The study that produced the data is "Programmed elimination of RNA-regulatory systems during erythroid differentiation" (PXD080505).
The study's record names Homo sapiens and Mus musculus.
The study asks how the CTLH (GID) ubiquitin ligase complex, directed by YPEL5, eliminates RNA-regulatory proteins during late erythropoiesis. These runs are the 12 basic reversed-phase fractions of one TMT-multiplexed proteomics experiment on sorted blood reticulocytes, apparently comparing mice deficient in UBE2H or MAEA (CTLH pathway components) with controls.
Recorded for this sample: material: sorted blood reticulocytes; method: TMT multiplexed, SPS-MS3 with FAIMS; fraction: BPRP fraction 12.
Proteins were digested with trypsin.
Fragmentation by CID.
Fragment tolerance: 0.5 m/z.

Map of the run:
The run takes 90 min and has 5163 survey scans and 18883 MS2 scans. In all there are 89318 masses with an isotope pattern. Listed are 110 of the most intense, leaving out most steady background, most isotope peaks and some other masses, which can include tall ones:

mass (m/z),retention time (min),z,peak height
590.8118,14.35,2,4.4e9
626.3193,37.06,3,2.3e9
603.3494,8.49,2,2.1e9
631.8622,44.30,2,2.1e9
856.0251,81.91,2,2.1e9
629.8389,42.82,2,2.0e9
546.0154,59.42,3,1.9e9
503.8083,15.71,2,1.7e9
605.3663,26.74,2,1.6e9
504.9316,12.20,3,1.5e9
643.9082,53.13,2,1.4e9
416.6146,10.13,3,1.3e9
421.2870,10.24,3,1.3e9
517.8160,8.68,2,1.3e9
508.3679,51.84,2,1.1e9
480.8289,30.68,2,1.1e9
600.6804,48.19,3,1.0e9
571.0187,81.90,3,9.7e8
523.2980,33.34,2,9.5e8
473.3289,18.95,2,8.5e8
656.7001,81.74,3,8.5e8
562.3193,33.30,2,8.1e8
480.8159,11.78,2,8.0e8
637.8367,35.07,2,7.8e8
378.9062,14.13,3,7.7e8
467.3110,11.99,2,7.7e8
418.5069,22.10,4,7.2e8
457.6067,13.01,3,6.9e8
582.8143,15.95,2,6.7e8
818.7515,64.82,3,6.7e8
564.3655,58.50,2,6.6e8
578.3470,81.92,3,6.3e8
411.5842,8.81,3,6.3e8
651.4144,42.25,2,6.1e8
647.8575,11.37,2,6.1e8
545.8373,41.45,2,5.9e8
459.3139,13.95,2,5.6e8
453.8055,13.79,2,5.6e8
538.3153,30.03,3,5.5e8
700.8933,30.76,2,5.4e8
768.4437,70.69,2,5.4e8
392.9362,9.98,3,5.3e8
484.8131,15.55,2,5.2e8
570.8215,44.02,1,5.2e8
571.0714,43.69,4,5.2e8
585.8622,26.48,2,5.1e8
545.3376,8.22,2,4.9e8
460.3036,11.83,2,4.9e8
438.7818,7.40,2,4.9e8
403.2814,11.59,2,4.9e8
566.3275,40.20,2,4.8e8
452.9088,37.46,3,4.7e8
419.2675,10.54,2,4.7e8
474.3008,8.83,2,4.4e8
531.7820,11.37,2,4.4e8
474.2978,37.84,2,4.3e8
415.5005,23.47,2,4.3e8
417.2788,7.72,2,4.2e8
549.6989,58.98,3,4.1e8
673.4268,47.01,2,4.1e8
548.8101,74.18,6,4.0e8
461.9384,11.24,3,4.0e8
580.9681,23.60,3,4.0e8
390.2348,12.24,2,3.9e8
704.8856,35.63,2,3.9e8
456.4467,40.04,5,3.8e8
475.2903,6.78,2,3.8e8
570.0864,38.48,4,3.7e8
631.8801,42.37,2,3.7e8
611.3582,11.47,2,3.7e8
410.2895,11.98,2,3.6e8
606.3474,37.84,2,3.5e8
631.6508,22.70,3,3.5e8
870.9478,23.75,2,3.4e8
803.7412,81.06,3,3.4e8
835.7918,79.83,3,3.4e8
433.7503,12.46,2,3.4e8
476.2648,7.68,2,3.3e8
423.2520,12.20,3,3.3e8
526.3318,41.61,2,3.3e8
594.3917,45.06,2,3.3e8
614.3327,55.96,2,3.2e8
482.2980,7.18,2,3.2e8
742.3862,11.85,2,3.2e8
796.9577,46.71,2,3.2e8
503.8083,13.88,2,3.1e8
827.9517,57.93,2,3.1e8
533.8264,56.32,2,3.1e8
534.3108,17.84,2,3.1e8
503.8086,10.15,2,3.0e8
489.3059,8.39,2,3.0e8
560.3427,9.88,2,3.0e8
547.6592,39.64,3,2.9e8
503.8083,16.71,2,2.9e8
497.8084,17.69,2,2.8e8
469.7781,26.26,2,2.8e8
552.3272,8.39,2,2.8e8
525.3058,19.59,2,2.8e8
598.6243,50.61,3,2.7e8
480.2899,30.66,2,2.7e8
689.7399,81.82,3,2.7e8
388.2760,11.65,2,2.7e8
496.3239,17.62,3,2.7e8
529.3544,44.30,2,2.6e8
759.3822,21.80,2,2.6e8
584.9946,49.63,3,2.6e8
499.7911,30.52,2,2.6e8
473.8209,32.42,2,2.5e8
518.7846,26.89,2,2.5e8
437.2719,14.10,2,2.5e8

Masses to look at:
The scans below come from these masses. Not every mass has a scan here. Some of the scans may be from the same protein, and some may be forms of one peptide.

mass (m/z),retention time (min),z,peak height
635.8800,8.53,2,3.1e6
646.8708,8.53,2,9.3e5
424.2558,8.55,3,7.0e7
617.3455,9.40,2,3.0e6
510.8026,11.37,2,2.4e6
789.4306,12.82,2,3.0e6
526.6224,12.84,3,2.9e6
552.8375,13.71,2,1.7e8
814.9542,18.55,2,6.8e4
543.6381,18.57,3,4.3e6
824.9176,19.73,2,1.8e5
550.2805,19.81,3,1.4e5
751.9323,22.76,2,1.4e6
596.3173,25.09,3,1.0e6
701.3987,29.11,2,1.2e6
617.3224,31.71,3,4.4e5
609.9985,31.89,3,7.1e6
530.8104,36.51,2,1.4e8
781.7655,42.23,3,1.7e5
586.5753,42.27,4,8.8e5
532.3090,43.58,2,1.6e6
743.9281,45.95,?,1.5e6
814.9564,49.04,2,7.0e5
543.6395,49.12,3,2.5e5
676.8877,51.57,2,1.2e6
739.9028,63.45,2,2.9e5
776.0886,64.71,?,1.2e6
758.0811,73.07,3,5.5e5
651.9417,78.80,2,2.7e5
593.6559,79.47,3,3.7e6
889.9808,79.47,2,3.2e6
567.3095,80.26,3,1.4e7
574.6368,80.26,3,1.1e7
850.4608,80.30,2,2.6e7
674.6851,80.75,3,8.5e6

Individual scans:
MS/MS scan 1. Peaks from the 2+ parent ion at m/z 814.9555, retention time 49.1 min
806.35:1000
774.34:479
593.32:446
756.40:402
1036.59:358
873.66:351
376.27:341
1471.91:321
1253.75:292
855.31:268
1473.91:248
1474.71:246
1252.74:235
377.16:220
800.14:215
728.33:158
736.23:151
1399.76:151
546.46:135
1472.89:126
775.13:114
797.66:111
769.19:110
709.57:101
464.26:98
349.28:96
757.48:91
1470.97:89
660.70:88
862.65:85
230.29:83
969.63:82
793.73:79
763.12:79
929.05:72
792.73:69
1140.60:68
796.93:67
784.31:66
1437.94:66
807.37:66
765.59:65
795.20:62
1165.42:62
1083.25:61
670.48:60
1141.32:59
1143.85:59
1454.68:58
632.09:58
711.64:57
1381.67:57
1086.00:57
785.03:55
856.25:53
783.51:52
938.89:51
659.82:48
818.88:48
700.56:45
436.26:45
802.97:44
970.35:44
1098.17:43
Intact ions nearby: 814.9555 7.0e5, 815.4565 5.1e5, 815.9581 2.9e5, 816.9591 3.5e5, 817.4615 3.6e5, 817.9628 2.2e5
Possible peptides:
1) [TMT6plex]-FSEYVNNGLK[TMT6plex] (99%)
Source protein: Mitochondrial import inner membrane translocase subunit Tim21 (Timm21, Q8CCM6)
Peaks accounted for: y1 376.27; y3 546.46; y4 660.70; y5 774.34; y6 873.66; y7 1036.59; y9 1252.74; b2 464.26; b3 593.32; b4 756.40; b5 855.31; b6 969.63; b8 1140.60; b9 1253.75; a1 349.28; a2 436.26; a4 728.33; precursor-H2O²⁺ 806.35; b4 M+1 757.48; b5 M+1 856.25

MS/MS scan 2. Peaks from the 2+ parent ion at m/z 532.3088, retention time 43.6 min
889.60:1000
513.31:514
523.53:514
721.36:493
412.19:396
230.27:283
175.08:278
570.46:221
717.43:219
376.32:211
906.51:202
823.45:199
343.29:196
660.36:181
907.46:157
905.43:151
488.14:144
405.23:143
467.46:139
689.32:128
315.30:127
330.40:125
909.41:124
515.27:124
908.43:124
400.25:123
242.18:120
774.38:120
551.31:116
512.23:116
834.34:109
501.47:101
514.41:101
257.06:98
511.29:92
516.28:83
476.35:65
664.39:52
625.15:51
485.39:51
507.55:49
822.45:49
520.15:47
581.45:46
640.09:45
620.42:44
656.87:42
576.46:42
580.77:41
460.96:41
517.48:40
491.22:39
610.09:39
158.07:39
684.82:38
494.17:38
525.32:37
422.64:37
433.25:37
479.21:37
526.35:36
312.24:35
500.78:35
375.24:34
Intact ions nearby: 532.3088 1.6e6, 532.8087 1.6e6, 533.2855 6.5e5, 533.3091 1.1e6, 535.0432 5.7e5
Possible peptides:
1) [TMT6plex]-IGLGFGDR (50%)
2) [TMT6plex]-IGIGFGDR (50%)
Mass alone cannot separate the I and L versions.
Source protein: Adaptin ear-binding coat-associated protein 2 (Necap2, Q9D1J1)
Peaks accounted for (first sequence): y1 175.08; y4 494.17; y5 551.31; y6 664.39; y7 721.36; b1 343.29; b2 400.25; b3 513.31; b4 570.46; b5 717.43; b6 774.38; b7 889.60; y1-NH3 158.07; y4-H2O 476.35; a1 315.30; a3 485.39; precursor-H2O²⁺ 523.53; b3 M+1 514.41

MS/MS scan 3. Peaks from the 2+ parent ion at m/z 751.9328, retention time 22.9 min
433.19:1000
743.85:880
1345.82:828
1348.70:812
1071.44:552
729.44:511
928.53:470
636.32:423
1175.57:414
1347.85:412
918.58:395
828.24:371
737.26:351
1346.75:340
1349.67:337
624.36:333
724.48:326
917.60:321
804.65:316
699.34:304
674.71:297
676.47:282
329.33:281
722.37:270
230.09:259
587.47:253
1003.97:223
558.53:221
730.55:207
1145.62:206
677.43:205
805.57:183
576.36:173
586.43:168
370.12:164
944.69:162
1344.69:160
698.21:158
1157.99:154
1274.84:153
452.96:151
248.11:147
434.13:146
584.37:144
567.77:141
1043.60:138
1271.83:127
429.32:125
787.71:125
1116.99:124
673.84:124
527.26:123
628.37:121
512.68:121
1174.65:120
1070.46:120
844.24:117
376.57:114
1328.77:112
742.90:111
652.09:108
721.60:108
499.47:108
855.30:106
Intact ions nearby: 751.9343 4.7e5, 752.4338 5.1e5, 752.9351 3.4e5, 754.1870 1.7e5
Possible peptides:
1) [TMT6plex]-VQELQNEGK[TMT6plex] (95%)
Source protein: Copper-transporting ATPase 2 (Atp7b, Q64446)
Peaks accounted for: y1 376.57; y2 433.19; y4 676.47; y5 804.65; y6 917.60; y8 1174.65; b1 329.33; b3 586.43; b4 699.34; b7 1070.46; a2 429.32; a3 558.53; precursor-H2O²⁺ 742.90; precursor-NH3²⁺ 743.85; y2 M+1 434.13; y5 M+1 805.57

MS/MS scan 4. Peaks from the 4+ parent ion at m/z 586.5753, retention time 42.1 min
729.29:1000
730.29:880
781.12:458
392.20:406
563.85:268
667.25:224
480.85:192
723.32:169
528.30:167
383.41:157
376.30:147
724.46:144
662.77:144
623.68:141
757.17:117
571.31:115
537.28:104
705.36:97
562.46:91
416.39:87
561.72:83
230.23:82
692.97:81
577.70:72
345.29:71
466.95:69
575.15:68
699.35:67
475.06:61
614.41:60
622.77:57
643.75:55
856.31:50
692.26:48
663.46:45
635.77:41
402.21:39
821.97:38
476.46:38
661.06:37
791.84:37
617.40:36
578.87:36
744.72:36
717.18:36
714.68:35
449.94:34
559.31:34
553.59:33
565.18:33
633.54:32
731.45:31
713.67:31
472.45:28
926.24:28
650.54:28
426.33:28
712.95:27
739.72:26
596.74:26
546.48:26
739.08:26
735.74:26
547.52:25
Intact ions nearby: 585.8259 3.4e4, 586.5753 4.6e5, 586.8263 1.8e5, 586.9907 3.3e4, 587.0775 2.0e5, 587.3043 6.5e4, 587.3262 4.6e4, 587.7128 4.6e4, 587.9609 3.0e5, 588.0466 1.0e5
Possible peptides:
1) [TMT6plex]-DK[TMT6plex]EEIVIC[Carbamidomethyl]DQASVK[TMT6plex] and a sodium ion in place of a proton (+21.982 Da), position not fixed by the fragments (90%)
Source protein: Ubiquilin-4 (Ubqln4, Q99NB8)
Peaks accounted for: y1 376.30; y3 562.46; y4 633.54; y11²⁺ 757.17; y13³⁺ 667.25; b1 345.29; b3²⁺ 416.39; b4²⁺ 480.85; b5²⁺ 537.28; b8²⁺ 723.32

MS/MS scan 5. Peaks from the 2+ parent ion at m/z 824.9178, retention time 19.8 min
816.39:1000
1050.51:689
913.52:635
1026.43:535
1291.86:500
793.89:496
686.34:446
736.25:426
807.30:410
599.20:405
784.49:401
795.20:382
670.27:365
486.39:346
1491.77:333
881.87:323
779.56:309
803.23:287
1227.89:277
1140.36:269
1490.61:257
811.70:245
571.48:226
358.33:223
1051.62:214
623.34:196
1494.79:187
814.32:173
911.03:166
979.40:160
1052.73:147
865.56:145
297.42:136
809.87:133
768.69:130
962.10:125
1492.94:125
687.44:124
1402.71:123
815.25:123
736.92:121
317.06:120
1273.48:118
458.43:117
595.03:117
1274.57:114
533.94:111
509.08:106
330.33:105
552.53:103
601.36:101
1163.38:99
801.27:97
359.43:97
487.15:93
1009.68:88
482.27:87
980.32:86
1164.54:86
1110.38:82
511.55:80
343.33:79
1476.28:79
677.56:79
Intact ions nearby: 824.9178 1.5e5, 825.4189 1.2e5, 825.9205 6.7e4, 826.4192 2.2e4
Possible peptides:
1) [TMT6plex]-QQIANELNSSC[Carbamidomethyl]R (99%)
Source protein: WASH complex subunit 5 (Washc5, Q8C2E7)
Peaks accounted for: y4 509.08; y5 623.34; y6 736.25; y7 865.56; y8 979.40; y9 1050.51; y10 1163.38; y11 1291.86; b1 358.33; b2 486.39; b3 599.20; b4 670.27; b5 784.49; b6 913.52; b7 1026.43; y2-H2O 317.06; b7-NH3 1009.68; a1 330.33; a2 458.43; a3 571.48; precursor-H2O²⁺ 816.39; y8 M+1 980.32; y9 M+1 1051.62; y10 M+1 1164.54

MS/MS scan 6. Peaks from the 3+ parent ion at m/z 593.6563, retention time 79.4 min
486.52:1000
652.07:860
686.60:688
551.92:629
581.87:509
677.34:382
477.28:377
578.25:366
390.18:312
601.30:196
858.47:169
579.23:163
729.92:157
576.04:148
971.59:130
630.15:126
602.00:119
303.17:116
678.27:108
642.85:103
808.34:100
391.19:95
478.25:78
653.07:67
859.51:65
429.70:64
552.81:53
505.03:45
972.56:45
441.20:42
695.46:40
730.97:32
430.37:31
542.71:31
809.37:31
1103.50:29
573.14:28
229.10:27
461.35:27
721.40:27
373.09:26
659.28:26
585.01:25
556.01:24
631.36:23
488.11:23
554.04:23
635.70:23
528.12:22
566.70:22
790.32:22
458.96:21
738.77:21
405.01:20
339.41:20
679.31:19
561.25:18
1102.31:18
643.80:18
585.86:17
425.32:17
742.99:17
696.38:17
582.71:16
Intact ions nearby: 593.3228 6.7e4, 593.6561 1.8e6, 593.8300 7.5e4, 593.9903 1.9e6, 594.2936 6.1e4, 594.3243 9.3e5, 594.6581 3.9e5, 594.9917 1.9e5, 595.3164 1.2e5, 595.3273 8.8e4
Possible peptides:
1) [TMT6plex]-AETVLDLMVTSSQR (99%)
Source protein: Ankyrin repeat and SOCS box protein 6 (Asb6, Q91ZU1)
Peaks accounted for: y2 303.17; y3 390.18; y4 477.28; y5 578.25; y6 677.34; y7 808.34; y8²⁺ 461.35; b2 430.37; b6 858.47; b7 971.59; b7²⁺ 486.52; b8²⁺ 551.92; b9²⁺ 601.30; b10²⁺ 652.07; b11²⁺ 695.46; y6-H2O 659.28; b10-H2O²⁺ 642.85; b11-H2O²⁺ 686.60; b12-H2O²⁺ 729.92; y3 M+1 391.19; y4 M+1 478.25; y5 M+1 579.23; y6 M+1 678.27; y7 M+1 809.37; b6 M+1 859.51; b7 M+1 972.56

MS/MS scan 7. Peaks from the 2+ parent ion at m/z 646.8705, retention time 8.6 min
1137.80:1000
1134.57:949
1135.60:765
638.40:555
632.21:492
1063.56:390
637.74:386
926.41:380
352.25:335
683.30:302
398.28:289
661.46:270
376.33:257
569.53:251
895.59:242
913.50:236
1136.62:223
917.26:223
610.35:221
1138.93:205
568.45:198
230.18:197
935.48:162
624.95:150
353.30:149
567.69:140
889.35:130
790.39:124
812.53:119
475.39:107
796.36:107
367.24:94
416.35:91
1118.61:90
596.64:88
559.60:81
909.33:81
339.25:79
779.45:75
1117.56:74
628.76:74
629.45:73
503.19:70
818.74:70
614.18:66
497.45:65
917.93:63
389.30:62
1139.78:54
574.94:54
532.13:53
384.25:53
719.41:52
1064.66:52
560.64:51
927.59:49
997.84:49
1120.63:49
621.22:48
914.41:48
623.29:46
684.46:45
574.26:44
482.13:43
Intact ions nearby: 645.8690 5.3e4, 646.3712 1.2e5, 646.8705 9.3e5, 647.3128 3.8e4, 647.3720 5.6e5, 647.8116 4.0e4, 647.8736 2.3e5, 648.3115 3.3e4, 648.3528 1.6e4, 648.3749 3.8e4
Possible peptides:
1) [TMT6plex]-HNESVVK[TMT6plex] plus a sodium ion in place of a proton (+21.982 Da), site not determined (90%)
Source protein: 26S proteasome non-ATPase regulatory subunit 14 (Psmd14, O35593)
Peaks accounted for: y1 376.33; y2 475.39; y3 574.26; y4 661.46; y5 812.53; y6 926.41; b1 367.24; b3 632.21; b4 719.41; b6 917.26; y6-NH3 909.33; b3-H2O 614.18; a1 339.25; a6 889.35; precursor-H2O²⁺ 637.74; y6 M+1 927.59

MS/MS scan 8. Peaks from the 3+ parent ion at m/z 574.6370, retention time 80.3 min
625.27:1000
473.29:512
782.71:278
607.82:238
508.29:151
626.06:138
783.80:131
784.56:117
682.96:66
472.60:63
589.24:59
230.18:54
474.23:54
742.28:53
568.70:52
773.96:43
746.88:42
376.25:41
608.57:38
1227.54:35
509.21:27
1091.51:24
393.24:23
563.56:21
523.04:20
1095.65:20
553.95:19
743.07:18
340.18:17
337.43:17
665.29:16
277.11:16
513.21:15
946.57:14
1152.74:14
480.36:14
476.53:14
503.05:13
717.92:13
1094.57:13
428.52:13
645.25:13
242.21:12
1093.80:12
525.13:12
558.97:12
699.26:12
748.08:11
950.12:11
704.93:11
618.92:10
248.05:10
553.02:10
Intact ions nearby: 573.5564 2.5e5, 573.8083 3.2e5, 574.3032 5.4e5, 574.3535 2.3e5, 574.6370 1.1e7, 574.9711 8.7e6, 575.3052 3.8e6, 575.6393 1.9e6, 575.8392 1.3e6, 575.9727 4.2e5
Possible peptides: not identified

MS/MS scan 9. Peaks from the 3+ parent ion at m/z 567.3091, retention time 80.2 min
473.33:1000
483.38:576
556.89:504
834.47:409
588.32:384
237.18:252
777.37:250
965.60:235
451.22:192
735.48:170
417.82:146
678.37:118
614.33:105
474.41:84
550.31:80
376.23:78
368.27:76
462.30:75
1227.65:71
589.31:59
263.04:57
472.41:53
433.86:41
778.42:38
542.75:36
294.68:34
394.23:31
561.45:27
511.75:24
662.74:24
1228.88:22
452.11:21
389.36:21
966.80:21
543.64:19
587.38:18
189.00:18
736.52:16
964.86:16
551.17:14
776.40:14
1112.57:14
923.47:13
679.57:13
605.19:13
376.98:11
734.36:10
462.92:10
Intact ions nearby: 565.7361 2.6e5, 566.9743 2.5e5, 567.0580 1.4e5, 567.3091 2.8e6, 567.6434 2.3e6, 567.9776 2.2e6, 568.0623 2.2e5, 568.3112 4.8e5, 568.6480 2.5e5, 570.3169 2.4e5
Possible peptides:
1) [TMT6plex]-YDGLVGMFDPK[TMT6plex] (99%)
Source protein: Histidine--tRNA ligase, cytoplasmic (Hars1, Q61035) (or a close relative)
Peaks accounted for: y1 376.23; y2 473.33; y2²⁺ 237.18; y3 588.32; y3²⁺ 294.68; y4 735.48; y4²⁺ 368.27; y5²⁺ 433.86; y6 923.47; y6²⁺ 462.30; y7²⁺ 511.75; b4 678.37; b5 777.37; b5²⁺ 389.36; b6 834.47; b6²⁺ 417.82; b7 965.60; b7²⁺ 483.38; b8 1112.57; b8²⁺ 556.89; b9 1227.65; b9²⁺ 614.33; b10²⁺ 662.74; precursor-H2O³⁺ 561.45; y2 M+1 474.41; y3 M+1 589.31; b4 M+1 679.57; y4 M+1 736.52; b5 M+1 778.42; b7 M+1 966.80

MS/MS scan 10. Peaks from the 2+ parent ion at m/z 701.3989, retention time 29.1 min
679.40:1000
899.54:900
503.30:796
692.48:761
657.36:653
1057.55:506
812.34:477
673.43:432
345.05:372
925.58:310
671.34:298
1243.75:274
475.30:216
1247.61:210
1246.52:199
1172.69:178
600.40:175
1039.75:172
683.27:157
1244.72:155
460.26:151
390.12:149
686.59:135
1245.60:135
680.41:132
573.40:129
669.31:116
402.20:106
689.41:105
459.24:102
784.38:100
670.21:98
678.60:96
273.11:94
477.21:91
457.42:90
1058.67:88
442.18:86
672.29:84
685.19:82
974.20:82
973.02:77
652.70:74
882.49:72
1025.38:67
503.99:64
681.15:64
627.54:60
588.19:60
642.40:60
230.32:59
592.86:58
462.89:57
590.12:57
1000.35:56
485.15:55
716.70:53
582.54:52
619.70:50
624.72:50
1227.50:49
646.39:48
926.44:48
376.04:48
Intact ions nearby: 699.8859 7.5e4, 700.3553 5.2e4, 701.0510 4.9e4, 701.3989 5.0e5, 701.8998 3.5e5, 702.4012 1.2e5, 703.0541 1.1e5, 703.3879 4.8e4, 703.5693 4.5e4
Possible peptides:
1) [TMT6plex]-DGTPVIINTSR (99%)
Source protein: Semaphorin-4B (Sema4b, Q62179)
Peaks accounted for: y4 477.21; y8 899.54; y10 1057.55; b1 345.05; b2 402.20; b3 503.30; b4 600.40; b6 812.34; b7 925.58; b8 1039.75; b10 1227.50; y4-H2O 459.24; y4-NH3 460.26; y5-NH3 573.40; y8-NH3 882.49; b3-H2O 485.15; a3 475.30; y7-H2O or a6 784.38; precursor-H2O²⁺ 692.48; b7 M+1 926.44; y10 M+1 1058.67

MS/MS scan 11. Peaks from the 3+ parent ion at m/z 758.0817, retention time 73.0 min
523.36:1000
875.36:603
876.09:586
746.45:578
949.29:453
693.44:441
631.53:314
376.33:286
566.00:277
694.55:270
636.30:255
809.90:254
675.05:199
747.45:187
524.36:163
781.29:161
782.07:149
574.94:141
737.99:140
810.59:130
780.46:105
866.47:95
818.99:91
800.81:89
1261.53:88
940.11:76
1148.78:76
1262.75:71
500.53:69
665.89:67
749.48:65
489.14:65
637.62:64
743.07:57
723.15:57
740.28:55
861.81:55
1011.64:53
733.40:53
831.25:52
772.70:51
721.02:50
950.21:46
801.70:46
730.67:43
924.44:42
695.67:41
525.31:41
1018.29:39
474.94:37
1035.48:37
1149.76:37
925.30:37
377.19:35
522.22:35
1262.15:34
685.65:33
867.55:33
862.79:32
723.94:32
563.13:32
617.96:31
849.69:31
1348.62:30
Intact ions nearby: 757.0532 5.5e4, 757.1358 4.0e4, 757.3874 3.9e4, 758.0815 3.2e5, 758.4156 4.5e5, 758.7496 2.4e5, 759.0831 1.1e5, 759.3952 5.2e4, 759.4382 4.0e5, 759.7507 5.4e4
Possible peptides:
1) [TMT6plex]-M[Oxidation]LENQSSLLSGSSGIFK[TMT6plex] (99%)
Source protein: Monocarboxylate transporter 10 (Slc16a10, Q3U9N9)
Peaks accounted for: y1 376.33; y2 523.36; y3 636.30; y4 693.44; y5 780.46; y7 924.44; y8 1011.64; b4 733.40; b7 1035.48; b8²⁺ 574.94; b9 1261.53; b9²⁺ 631.53; b10 1348.62; b10²⁺ 675.05; b15²⁺ 875.36; b16²⁺ 949.29; b8-H2O²⁺ 566.00; b10-H2O²⁺ 665.89; b12-H2O²⁺ 737.99; b13-H2O²⁺ 781.29; b14-H2O²⁺ 809.90; b15-H2O²⁺ 866.47; y2 M+1 524.36

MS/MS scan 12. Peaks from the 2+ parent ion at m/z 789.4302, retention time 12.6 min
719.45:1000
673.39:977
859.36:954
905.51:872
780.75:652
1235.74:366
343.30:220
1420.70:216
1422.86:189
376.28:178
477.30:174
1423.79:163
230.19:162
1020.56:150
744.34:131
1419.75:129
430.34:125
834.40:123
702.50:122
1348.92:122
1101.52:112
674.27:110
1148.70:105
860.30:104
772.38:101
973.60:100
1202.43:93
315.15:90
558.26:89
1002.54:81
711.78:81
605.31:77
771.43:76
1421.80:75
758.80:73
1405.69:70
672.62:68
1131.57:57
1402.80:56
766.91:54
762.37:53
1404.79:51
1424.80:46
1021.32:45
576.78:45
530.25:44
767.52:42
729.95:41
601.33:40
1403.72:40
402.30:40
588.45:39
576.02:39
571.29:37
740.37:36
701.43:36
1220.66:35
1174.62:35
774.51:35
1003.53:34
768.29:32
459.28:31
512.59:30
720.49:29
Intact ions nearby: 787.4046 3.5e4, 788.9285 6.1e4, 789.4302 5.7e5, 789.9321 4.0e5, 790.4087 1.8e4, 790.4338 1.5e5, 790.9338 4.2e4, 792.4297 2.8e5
Possible peptides:
1) [TMT6plex]-LSQDADNQTK[TMT6plex] (99%)
Source protein: F-box only protein 9 (Fbxo9, Q8BK06)
Peaks accounted for: y1 376.28; y2 477.30; y3 605.31; y4 719.45; y5 834.40; y6 905.51; y7 1020.56; y8 1148.70; y9 1235.74; b1 343.30; b2 430.34; b3 558.26; b4 673.39; b5 744.34; b6 859.36; b7 973.60; b8 1101.52; y2-H2O 459.28; y3-NH3 588.45; y4-H2O 701.43; y4-NH3 702.50; y7-H2O 1002.54; y8-NH3 1131.57; a1 315.15; a2 402.30; a3 530.25; a9 1174.62; precursor-H2O²⁺ 780.75; b4 M+1 674.27; y4 M+1 720.49; b6 M+1 860.30

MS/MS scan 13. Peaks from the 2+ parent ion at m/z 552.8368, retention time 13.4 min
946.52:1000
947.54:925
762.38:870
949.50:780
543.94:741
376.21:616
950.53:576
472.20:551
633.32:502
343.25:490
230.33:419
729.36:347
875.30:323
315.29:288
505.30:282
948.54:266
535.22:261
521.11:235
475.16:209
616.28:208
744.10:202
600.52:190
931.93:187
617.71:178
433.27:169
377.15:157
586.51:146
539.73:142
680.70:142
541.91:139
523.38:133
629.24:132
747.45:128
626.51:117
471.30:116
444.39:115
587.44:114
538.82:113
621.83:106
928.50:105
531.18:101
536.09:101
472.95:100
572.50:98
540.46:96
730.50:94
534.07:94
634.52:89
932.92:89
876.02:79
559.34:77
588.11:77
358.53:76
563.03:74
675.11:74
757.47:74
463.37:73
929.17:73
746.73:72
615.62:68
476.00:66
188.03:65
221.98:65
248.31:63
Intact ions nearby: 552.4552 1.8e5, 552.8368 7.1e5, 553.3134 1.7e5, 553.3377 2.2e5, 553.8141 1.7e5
Possible peptides: no reliable match

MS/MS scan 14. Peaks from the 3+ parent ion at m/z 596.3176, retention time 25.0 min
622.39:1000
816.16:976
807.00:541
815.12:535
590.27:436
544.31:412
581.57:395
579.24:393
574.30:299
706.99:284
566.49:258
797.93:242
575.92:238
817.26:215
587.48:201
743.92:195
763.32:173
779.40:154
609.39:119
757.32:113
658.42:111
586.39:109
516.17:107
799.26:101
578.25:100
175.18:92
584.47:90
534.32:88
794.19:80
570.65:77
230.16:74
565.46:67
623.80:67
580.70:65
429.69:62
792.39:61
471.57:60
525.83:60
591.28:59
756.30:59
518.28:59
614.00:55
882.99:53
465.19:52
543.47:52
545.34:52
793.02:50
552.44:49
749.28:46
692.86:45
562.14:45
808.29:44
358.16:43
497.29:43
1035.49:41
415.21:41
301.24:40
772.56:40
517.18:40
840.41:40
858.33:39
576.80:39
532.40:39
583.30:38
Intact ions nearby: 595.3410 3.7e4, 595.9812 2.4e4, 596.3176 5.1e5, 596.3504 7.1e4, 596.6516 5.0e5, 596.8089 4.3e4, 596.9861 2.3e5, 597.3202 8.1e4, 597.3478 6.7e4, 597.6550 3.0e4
Possible peptides: no confident match

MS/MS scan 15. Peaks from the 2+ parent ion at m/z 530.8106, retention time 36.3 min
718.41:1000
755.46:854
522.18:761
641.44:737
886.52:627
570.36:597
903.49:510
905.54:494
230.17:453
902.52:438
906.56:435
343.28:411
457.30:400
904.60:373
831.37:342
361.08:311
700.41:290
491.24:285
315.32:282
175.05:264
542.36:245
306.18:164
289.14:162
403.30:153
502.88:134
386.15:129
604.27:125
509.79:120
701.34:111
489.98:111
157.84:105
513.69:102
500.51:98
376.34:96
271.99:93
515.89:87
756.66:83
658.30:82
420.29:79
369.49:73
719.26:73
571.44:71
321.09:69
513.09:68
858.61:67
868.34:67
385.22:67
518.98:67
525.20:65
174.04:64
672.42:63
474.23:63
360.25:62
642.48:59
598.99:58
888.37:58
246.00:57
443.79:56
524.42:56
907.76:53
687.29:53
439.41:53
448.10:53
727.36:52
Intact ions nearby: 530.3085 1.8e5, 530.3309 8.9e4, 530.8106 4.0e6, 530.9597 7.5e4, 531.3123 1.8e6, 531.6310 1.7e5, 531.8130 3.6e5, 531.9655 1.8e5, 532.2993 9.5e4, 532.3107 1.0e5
Possible peptides:
1) [TMT6plex]-INIANMR (99%)
Source protein: Adaptin ear-binding coat-associated protein 2 (Necap2, Q9D1J1)
Peaks accounted for: y1 175.05; y2 306.18; y3 420.29; y4 491.24; y5 604.27; y6 718.41; b1 343.28; b2 457.30; b3 570.36; b4 641.44; b5 755.46; b6 886.52; y2-NH3 289.14; y4-NH3 474.23; y6-H2O 700.41; b2-H2O 439.41; a1 315.32; a3 542.36; a6 858.61; precursor-H2O²⁺ 522.18; b3 M+1 571.44; b4 M+1 642.48; y6 M+1 719.26

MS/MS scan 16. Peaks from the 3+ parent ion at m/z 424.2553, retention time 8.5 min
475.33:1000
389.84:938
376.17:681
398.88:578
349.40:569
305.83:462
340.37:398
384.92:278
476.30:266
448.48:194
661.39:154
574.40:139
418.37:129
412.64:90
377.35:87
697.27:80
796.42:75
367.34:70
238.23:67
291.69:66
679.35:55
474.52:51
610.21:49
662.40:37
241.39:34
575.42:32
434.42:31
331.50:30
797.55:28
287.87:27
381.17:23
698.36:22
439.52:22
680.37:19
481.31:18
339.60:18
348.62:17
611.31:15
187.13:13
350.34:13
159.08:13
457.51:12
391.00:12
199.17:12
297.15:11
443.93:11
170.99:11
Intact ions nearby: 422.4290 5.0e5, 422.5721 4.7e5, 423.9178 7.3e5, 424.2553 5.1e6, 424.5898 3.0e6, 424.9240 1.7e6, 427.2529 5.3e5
Compared with scan 7, the neutral mass is about 21.98 Da lighter. The peaks in common include that scan's b1, y1, y2, y3 and y4. Moved by the same mass: scan 7's b3 to 610.21, b4 to 697.27.
Possible peptides:
1) [TMT6plex]-HNESVVK[TMT6plex] (99%)
Source protein: 26S proteasome non-ATPase regulatory subunit 14 (Psmd14, O35593)
Peaks accounted for: y1 376.17; y2 475.33; y2²⁺ 238.23; y3 574.40; y3²⁺ 287.87; y4 661.39; b1 367.34; b3 610.21; b3²⁺ 305.83; b4 697.27; b4²⁺ 349.40; b5 796.42; b5²⁺ 398.88; b6²⁺ 448.48; b4-H2O 679.35; b4-H2O²⁺ 340.37; b5-H2O²⁺ 389.84; precursor-H2O³⁺ 418.37; y1 M+1 377.35; y2 M+1 476.30; y3 M+1 575.42; b3 M+1 611.31; y4 M+1 662.40; b4-H2O M+1 680.37; b4 M+1 698.36; b5 M+1 797.55

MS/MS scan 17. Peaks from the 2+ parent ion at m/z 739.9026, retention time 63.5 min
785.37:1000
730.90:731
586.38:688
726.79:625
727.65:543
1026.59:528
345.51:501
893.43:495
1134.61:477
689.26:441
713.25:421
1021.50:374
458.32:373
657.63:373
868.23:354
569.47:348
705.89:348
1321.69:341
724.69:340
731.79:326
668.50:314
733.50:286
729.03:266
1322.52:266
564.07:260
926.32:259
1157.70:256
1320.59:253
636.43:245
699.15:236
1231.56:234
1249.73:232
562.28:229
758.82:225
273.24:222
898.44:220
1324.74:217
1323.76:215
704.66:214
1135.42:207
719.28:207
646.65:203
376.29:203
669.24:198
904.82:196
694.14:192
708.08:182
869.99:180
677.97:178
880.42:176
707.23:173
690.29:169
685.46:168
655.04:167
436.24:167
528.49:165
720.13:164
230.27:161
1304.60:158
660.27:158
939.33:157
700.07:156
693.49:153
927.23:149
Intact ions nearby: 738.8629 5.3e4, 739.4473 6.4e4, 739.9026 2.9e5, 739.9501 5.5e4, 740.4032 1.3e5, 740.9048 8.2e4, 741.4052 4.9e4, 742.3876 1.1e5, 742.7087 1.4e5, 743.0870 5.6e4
Possible peptides:
1) [TMT6plex]-DLQAQLQMFR (99%)
Source protein: F-box only protein 9 (Fbxo9, Q8BK06)
Peaks accounted for: y7 893.43; y8 1021.50; y9 1134.61; b2 458.32; b3 586.38; b5 785.37; b6 898.44; b7 1026.59; b8 1157.70; b9 1304.60; y3-NH3 436.24; precursor-H2O²⁺ 730.90; y9 M+1 1135.42

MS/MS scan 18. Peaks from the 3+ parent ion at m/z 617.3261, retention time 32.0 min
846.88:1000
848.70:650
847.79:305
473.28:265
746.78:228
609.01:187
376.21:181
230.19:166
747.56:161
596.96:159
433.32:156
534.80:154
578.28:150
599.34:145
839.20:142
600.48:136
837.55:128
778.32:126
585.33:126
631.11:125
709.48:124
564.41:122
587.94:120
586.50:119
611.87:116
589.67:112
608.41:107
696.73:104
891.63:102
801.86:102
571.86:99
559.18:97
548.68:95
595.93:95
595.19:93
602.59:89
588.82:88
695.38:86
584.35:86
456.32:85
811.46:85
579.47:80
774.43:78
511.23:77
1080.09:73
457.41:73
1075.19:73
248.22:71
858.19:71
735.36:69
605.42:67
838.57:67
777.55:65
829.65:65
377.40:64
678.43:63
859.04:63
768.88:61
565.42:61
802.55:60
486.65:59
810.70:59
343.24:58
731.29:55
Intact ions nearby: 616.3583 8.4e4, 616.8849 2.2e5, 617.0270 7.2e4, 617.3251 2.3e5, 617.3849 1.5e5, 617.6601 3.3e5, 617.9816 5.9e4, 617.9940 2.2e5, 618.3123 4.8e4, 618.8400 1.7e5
Possible peptides:
1) [TMT6plex]-QHLFYGQYEGK[TMT6plex] plus a sodium ion in place of a proton (+21.982 Da), site not determined (40%)
2) none of these (60%)
Source protein: Importin-9 (Ipo9, Q91YE6), if the peptide is right
Peaks accounted for: y1 376.21; y2 433.32; y3 584.35; y7²⁺ 548.68; y9²⁺ 678.43; y10²⁺ 746.78; b2²⁺ 248.22; b3 608.41; b9²⁺ 709.48; y1 M+1 377.40

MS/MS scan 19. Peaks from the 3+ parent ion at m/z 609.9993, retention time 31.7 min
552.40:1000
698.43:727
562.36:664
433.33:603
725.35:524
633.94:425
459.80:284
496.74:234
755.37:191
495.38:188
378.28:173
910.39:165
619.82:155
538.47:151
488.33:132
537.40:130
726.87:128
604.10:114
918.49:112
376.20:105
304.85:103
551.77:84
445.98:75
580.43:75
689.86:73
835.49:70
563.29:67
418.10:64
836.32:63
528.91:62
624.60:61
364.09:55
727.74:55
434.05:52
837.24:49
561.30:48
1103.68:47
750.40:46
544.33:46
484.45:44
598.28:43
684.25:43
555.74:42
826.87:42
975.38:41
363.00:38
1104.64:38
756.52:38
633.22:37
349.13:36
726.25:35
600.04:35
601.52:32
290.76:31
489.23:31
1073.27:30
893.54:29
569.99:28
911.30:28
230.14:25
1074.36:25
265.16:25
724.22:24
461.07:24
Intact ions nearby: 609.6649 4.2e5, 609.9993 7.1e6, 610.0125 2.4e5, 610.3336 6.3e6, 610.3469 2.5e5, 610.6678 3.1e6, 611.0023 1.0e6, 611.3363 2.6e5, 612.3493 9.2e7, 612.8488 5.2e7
Possible peptides:
1) [TMT6plex]-QHLFYGQYEGK[TMT6plex] (98%)
Source protein: Importin-9 (Ipo9, Q91YE6)
Peaks accounted for: y1 376.20; y2 433.33; y3 562.36; y4 725.35; y6 910.39; y7²⁺ 537.40; b2 495.38; b3²⁺ 304.85; b4 755.37; b4²⁺ 378.28; b5 918.49; b5²⁺ 459.80; b6²⁺ 488.33; b7 1103.68; b7²⁺ 552.40; b8²⁺ 633.94; b9²⁺ 698.43; y3-H2O 544.33; a3 580.43; b10²⁺ or y10-H2O²⁺ 726.87; precursor-H2O³⁺ 604.10; y3 M+1 563.29; y4 M+1 726.25; b4 M+1 756.52; y6 M+1 911.30; b7 M+1 1104.64

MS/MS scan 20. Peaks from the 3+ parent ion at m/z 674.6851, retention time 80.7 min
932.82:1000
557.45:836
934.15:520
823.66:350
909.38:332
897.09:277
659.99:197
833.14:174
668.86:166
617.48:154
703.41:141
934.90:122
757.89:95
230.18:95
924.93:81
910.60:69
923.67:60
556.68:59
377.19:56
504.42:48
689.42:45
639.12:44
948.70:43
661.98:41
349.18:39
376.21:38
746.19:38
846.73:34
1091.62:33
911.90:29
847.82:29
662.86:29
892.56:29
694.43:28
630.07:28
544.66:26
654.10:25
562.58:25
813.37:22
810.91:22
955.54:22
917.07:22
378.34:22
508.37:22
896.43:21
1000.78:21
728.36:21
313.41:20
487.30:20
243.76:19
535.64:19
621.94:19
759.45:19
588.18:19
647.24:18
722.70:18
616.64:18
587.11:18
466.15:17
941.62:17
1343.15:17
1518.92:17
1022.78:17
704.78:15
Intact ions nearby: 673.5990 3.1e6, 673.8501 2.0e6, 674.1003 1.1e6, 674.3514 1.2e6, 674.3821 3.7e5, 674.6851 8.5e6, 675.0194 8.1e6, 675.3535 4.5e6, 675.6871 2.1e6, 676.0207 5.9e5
Possible peptides: unassigned

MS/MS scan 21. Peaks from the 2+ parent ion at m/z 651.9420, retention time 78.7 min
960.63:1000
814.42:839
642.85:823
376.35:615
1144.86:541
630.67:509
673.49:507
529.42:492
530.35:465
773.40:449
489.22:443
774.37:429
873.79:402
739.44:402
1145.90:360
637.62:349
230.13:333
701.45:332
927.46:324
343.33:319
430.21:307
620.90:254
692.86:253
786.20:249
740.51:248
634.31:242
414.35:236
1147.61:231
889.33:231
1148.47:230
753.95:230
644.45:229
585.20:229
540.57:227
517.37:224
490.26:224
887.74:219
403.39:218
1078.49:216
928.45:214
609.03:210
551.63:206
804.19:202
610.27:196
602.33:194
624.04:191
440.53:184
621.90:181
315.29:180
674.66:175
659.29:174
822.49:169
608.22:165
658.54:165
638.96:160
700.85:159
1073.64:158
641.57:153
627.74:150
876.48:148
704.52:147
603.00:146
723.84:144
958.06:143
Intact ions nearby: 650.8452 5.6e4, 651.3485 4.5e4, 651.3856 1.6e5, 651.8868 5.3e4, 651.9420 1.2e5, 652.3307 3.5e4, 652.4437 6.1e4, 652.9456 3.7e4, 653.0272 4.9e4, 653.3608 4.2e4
Possible peptides:
1) [TMT6plex]-ISSLALLK[TMT6plex] (99%)
Source protein: 26S proteasome non-ATPase regulatory subunit 14 (Psmd14, O35593)
Peaks accounted for: y1 376.35; y3 602.33; y4 673.49; y6 873.79; y7 960.63; b1 343.33; b2 430.21; b3 517.37; b5 701.45; b6 814.42; b7 927.46; a1 315.29; y2 or a3 489.22; precursor-H2O²⁺ 642.85; y4 M+1 674.66; b7 M+1 928.45

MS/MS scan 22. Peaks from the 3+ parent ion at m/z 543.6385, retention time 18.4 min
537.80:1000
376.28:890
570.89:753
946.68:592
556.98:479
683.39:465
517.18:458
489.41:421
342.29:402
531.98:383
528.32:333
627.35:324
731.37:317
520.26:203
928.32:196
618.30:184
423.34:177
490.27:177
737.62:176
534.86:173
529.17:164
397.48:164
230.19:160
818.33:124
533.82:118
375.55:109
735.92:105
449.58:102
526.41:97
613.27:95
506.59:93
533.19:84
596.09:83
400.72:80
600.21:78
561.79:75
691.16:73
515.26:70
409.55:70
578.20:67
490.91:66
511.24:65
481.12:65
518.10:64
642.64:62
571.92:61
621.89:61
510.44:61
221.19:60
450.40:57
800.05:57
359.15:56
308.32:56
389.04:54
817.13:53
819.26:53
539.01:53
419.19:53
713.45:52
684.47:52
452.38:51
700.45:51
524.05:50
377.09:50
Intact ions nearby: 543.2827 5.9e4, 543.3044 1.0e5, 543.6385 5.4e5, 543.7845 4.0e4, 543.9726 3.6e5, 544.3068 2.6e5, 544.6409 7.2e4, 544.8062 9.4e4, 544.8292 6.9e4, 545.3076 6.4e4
Possible peptides:
1) [TMT6plex]-DGDTLSQHGIK[TMT6plex] (99%)
Source protein: Ubiquilin-4 (Ubqln4, Q99NB8)
Peaks accounted for: y1 376.28; y2 489.41; y4 683.39; y4²⁺ 342.29; y6²⁺ 449.58; y7²⁺ 506.59; y8²⁺ 556.98; b3 517.18; b4 618.30; b5 731.37; b6 818.33; b9²⁺ 570.89; b10²⁺ 627.35; y3-H2O 528.32; b4-H2O 600.21; b6-H2O²⁺ 400.72; b9-H2O²⁺ 561.79; precursor-H2O³⁺ 537.80; y1 M+1 377.09; y2 M+1 490.27; b3 M+1 518.10; y4 M+1 684.47; b6 M+1 819.26

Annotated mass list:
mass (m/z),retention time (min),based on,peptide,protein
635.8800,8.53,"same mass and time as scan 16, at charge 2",[TMT6plex]-HNESVVK[TMT6plex],Psmd14
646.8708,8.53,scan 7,"[TMT6plex]-HNESVVK[TMT6plex], carrying a sodium ion in place of a proton (+21.982 Da) at an undetermined site",Psmd14
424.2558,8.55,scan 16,[TMT6plex]-HNESVVK[TMT6plex],Psmd14
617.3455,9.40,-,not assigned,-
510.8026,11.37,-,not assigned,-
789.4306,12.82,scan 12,[TMT6plex]-LSQDADNQTK[TMT6plex],Fbxo9
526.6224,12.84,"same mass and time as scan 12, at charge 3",[TMT6plex]-LSQDADNQTK[TMT6plex],Fbxo9
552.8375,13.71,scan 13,not assigned,-
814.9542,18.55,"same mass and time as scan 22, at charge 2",[TMT6plex]-DGDTLSQHGIK[TMT6plex],Ubqln4
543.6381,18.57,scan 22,[TMT6plex]-DGDTLSQHGIK[TMT6plex],Ubqln4
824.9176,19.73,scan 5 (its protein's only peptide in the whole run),[TMT6plex]-QQIANELNSSC[Carbamidomethyl]R,Washc5 (rests on one peptide)
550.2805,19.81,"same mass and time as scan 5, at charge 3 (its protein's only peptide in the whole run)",[TMT6plex]-QQIANELNSSC[Carbamidomethyl]R,Washc5 (rests on one peptide)
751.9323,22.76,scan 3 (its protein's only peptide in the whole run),[TMT6plex]-VQELQNEGK[TMT6plex],Atp7b (rests on one peptide)
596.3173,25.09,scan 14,not assigned,-
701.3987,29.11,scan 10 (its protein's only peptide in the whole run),[TMT6plex]-DGTPVIINTSR,Sema4b (rests on one peptide)
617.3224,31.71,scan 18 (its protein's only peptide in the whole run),"[TMT6plex]-QHLFYGQYEGK[TMT6plex] and a sodium ion in place of a proton (+21.982 Da), position not fixed by the fragments (only a guess)","Ipo9, if the peptide is right (rests on one peptide)"
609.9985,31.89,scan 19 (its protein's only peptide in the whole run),[TMT6plex]-QHLFYGQYEGK[TMT6plex],Ipo9 (rests on one peptide)
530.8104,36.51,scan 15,[TMT6plex]-INIANMR,Necap2
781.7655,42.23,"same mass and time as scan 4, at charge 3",[TMT6plex]-DK[TMT6plex]EEIVIC[Carbamidomethyl]DQASVK[TMT6plex] with a sodium ion in place of a proton (+21.982 Da) (unlocalised),Ubqln4
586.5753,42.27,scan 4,"[TMT6plex]-DK[TMT6plex]EEIVIC[Carbamidomethyl]DQASVK[TMT6plex], carrying a sodium ion in place of a proton (+21.982 Da) at an undetermined site",Ubqln4
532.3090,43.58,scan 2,[TMT6plex]-IGLGFGDR (I or L uncertain),Necap2
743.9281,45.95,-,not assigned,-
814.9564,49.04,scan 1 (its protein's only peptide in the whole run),[TMT6plex]-FSEYVNNGLK[TMT6plex],Timm21 (rests on one peptide)
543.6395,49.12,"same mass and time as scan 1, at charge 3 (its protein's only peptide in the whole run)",[TMT6plex]-FSEYVNNGLK[TMT6plex],Timm21 (rests on one peptide)
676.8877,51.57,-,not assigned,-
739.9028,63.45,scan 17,[TMT6plex]-DLQAQLQMFR,Fbxo9
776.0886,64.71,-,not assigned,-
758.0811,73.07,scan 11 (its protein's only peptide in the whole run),[TMT6plex]-M[Oxidation]LENQSSLLSGSSGIFK[TMT6plex],Slc16a10 (rests on one peptide)
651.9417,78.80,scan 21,[TMT6plex]-ISSLALLK[TMT6plex],Psmd14
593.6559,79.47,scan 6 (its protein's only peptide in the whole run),[TMT6plex]-AETVLDLMVTSSQR,Asb6 (rests on one peptide)
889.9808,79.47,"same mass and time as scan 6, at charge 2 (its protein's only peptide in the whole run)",[TMT6plex]-AETVLDLMVTSSQR,Asb6 (rests on one peptide)
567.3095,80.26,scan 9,[TMT6plex]-YDGLVGMFDPK[TMT6plex],Hars1 (or a close relative)
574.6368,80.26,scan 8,not assigned,-
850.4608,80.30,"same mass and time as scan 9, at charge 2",[TMT6plex]-YDGLVGMFDPK[TMT6plex],Hars1 (or a close relative)
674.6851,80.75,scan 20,not assigned,-

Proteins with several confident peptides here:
- Scans 2 and 15: 2 peptides of Adaptin ear-binding coat-associated protein 2 (Necap2, Q9D1J1). These scans cover residues 105-112 and 160-166 of its 266 residues.
- Scans 4 and 22: 2 peptides of Ubiquilin-4 (Ubqln4, Q99NB8). These scans cover residues 22-35 and 63-73 of its 596 residues.
- Scans 7, 16 and 21: 2 peptides of 26S proteasome non-ATPase regulatory subunit 14 (Psmd14, O35593). These scans cover residues 33-40 and 240-246 of its 310 residues.
- Scans 12 and 17: 2 peptides of F-box only protein 9 (Fbxo9, Q8BK06). These scans cover residues 28-37 and 331-340 of its 437 residues.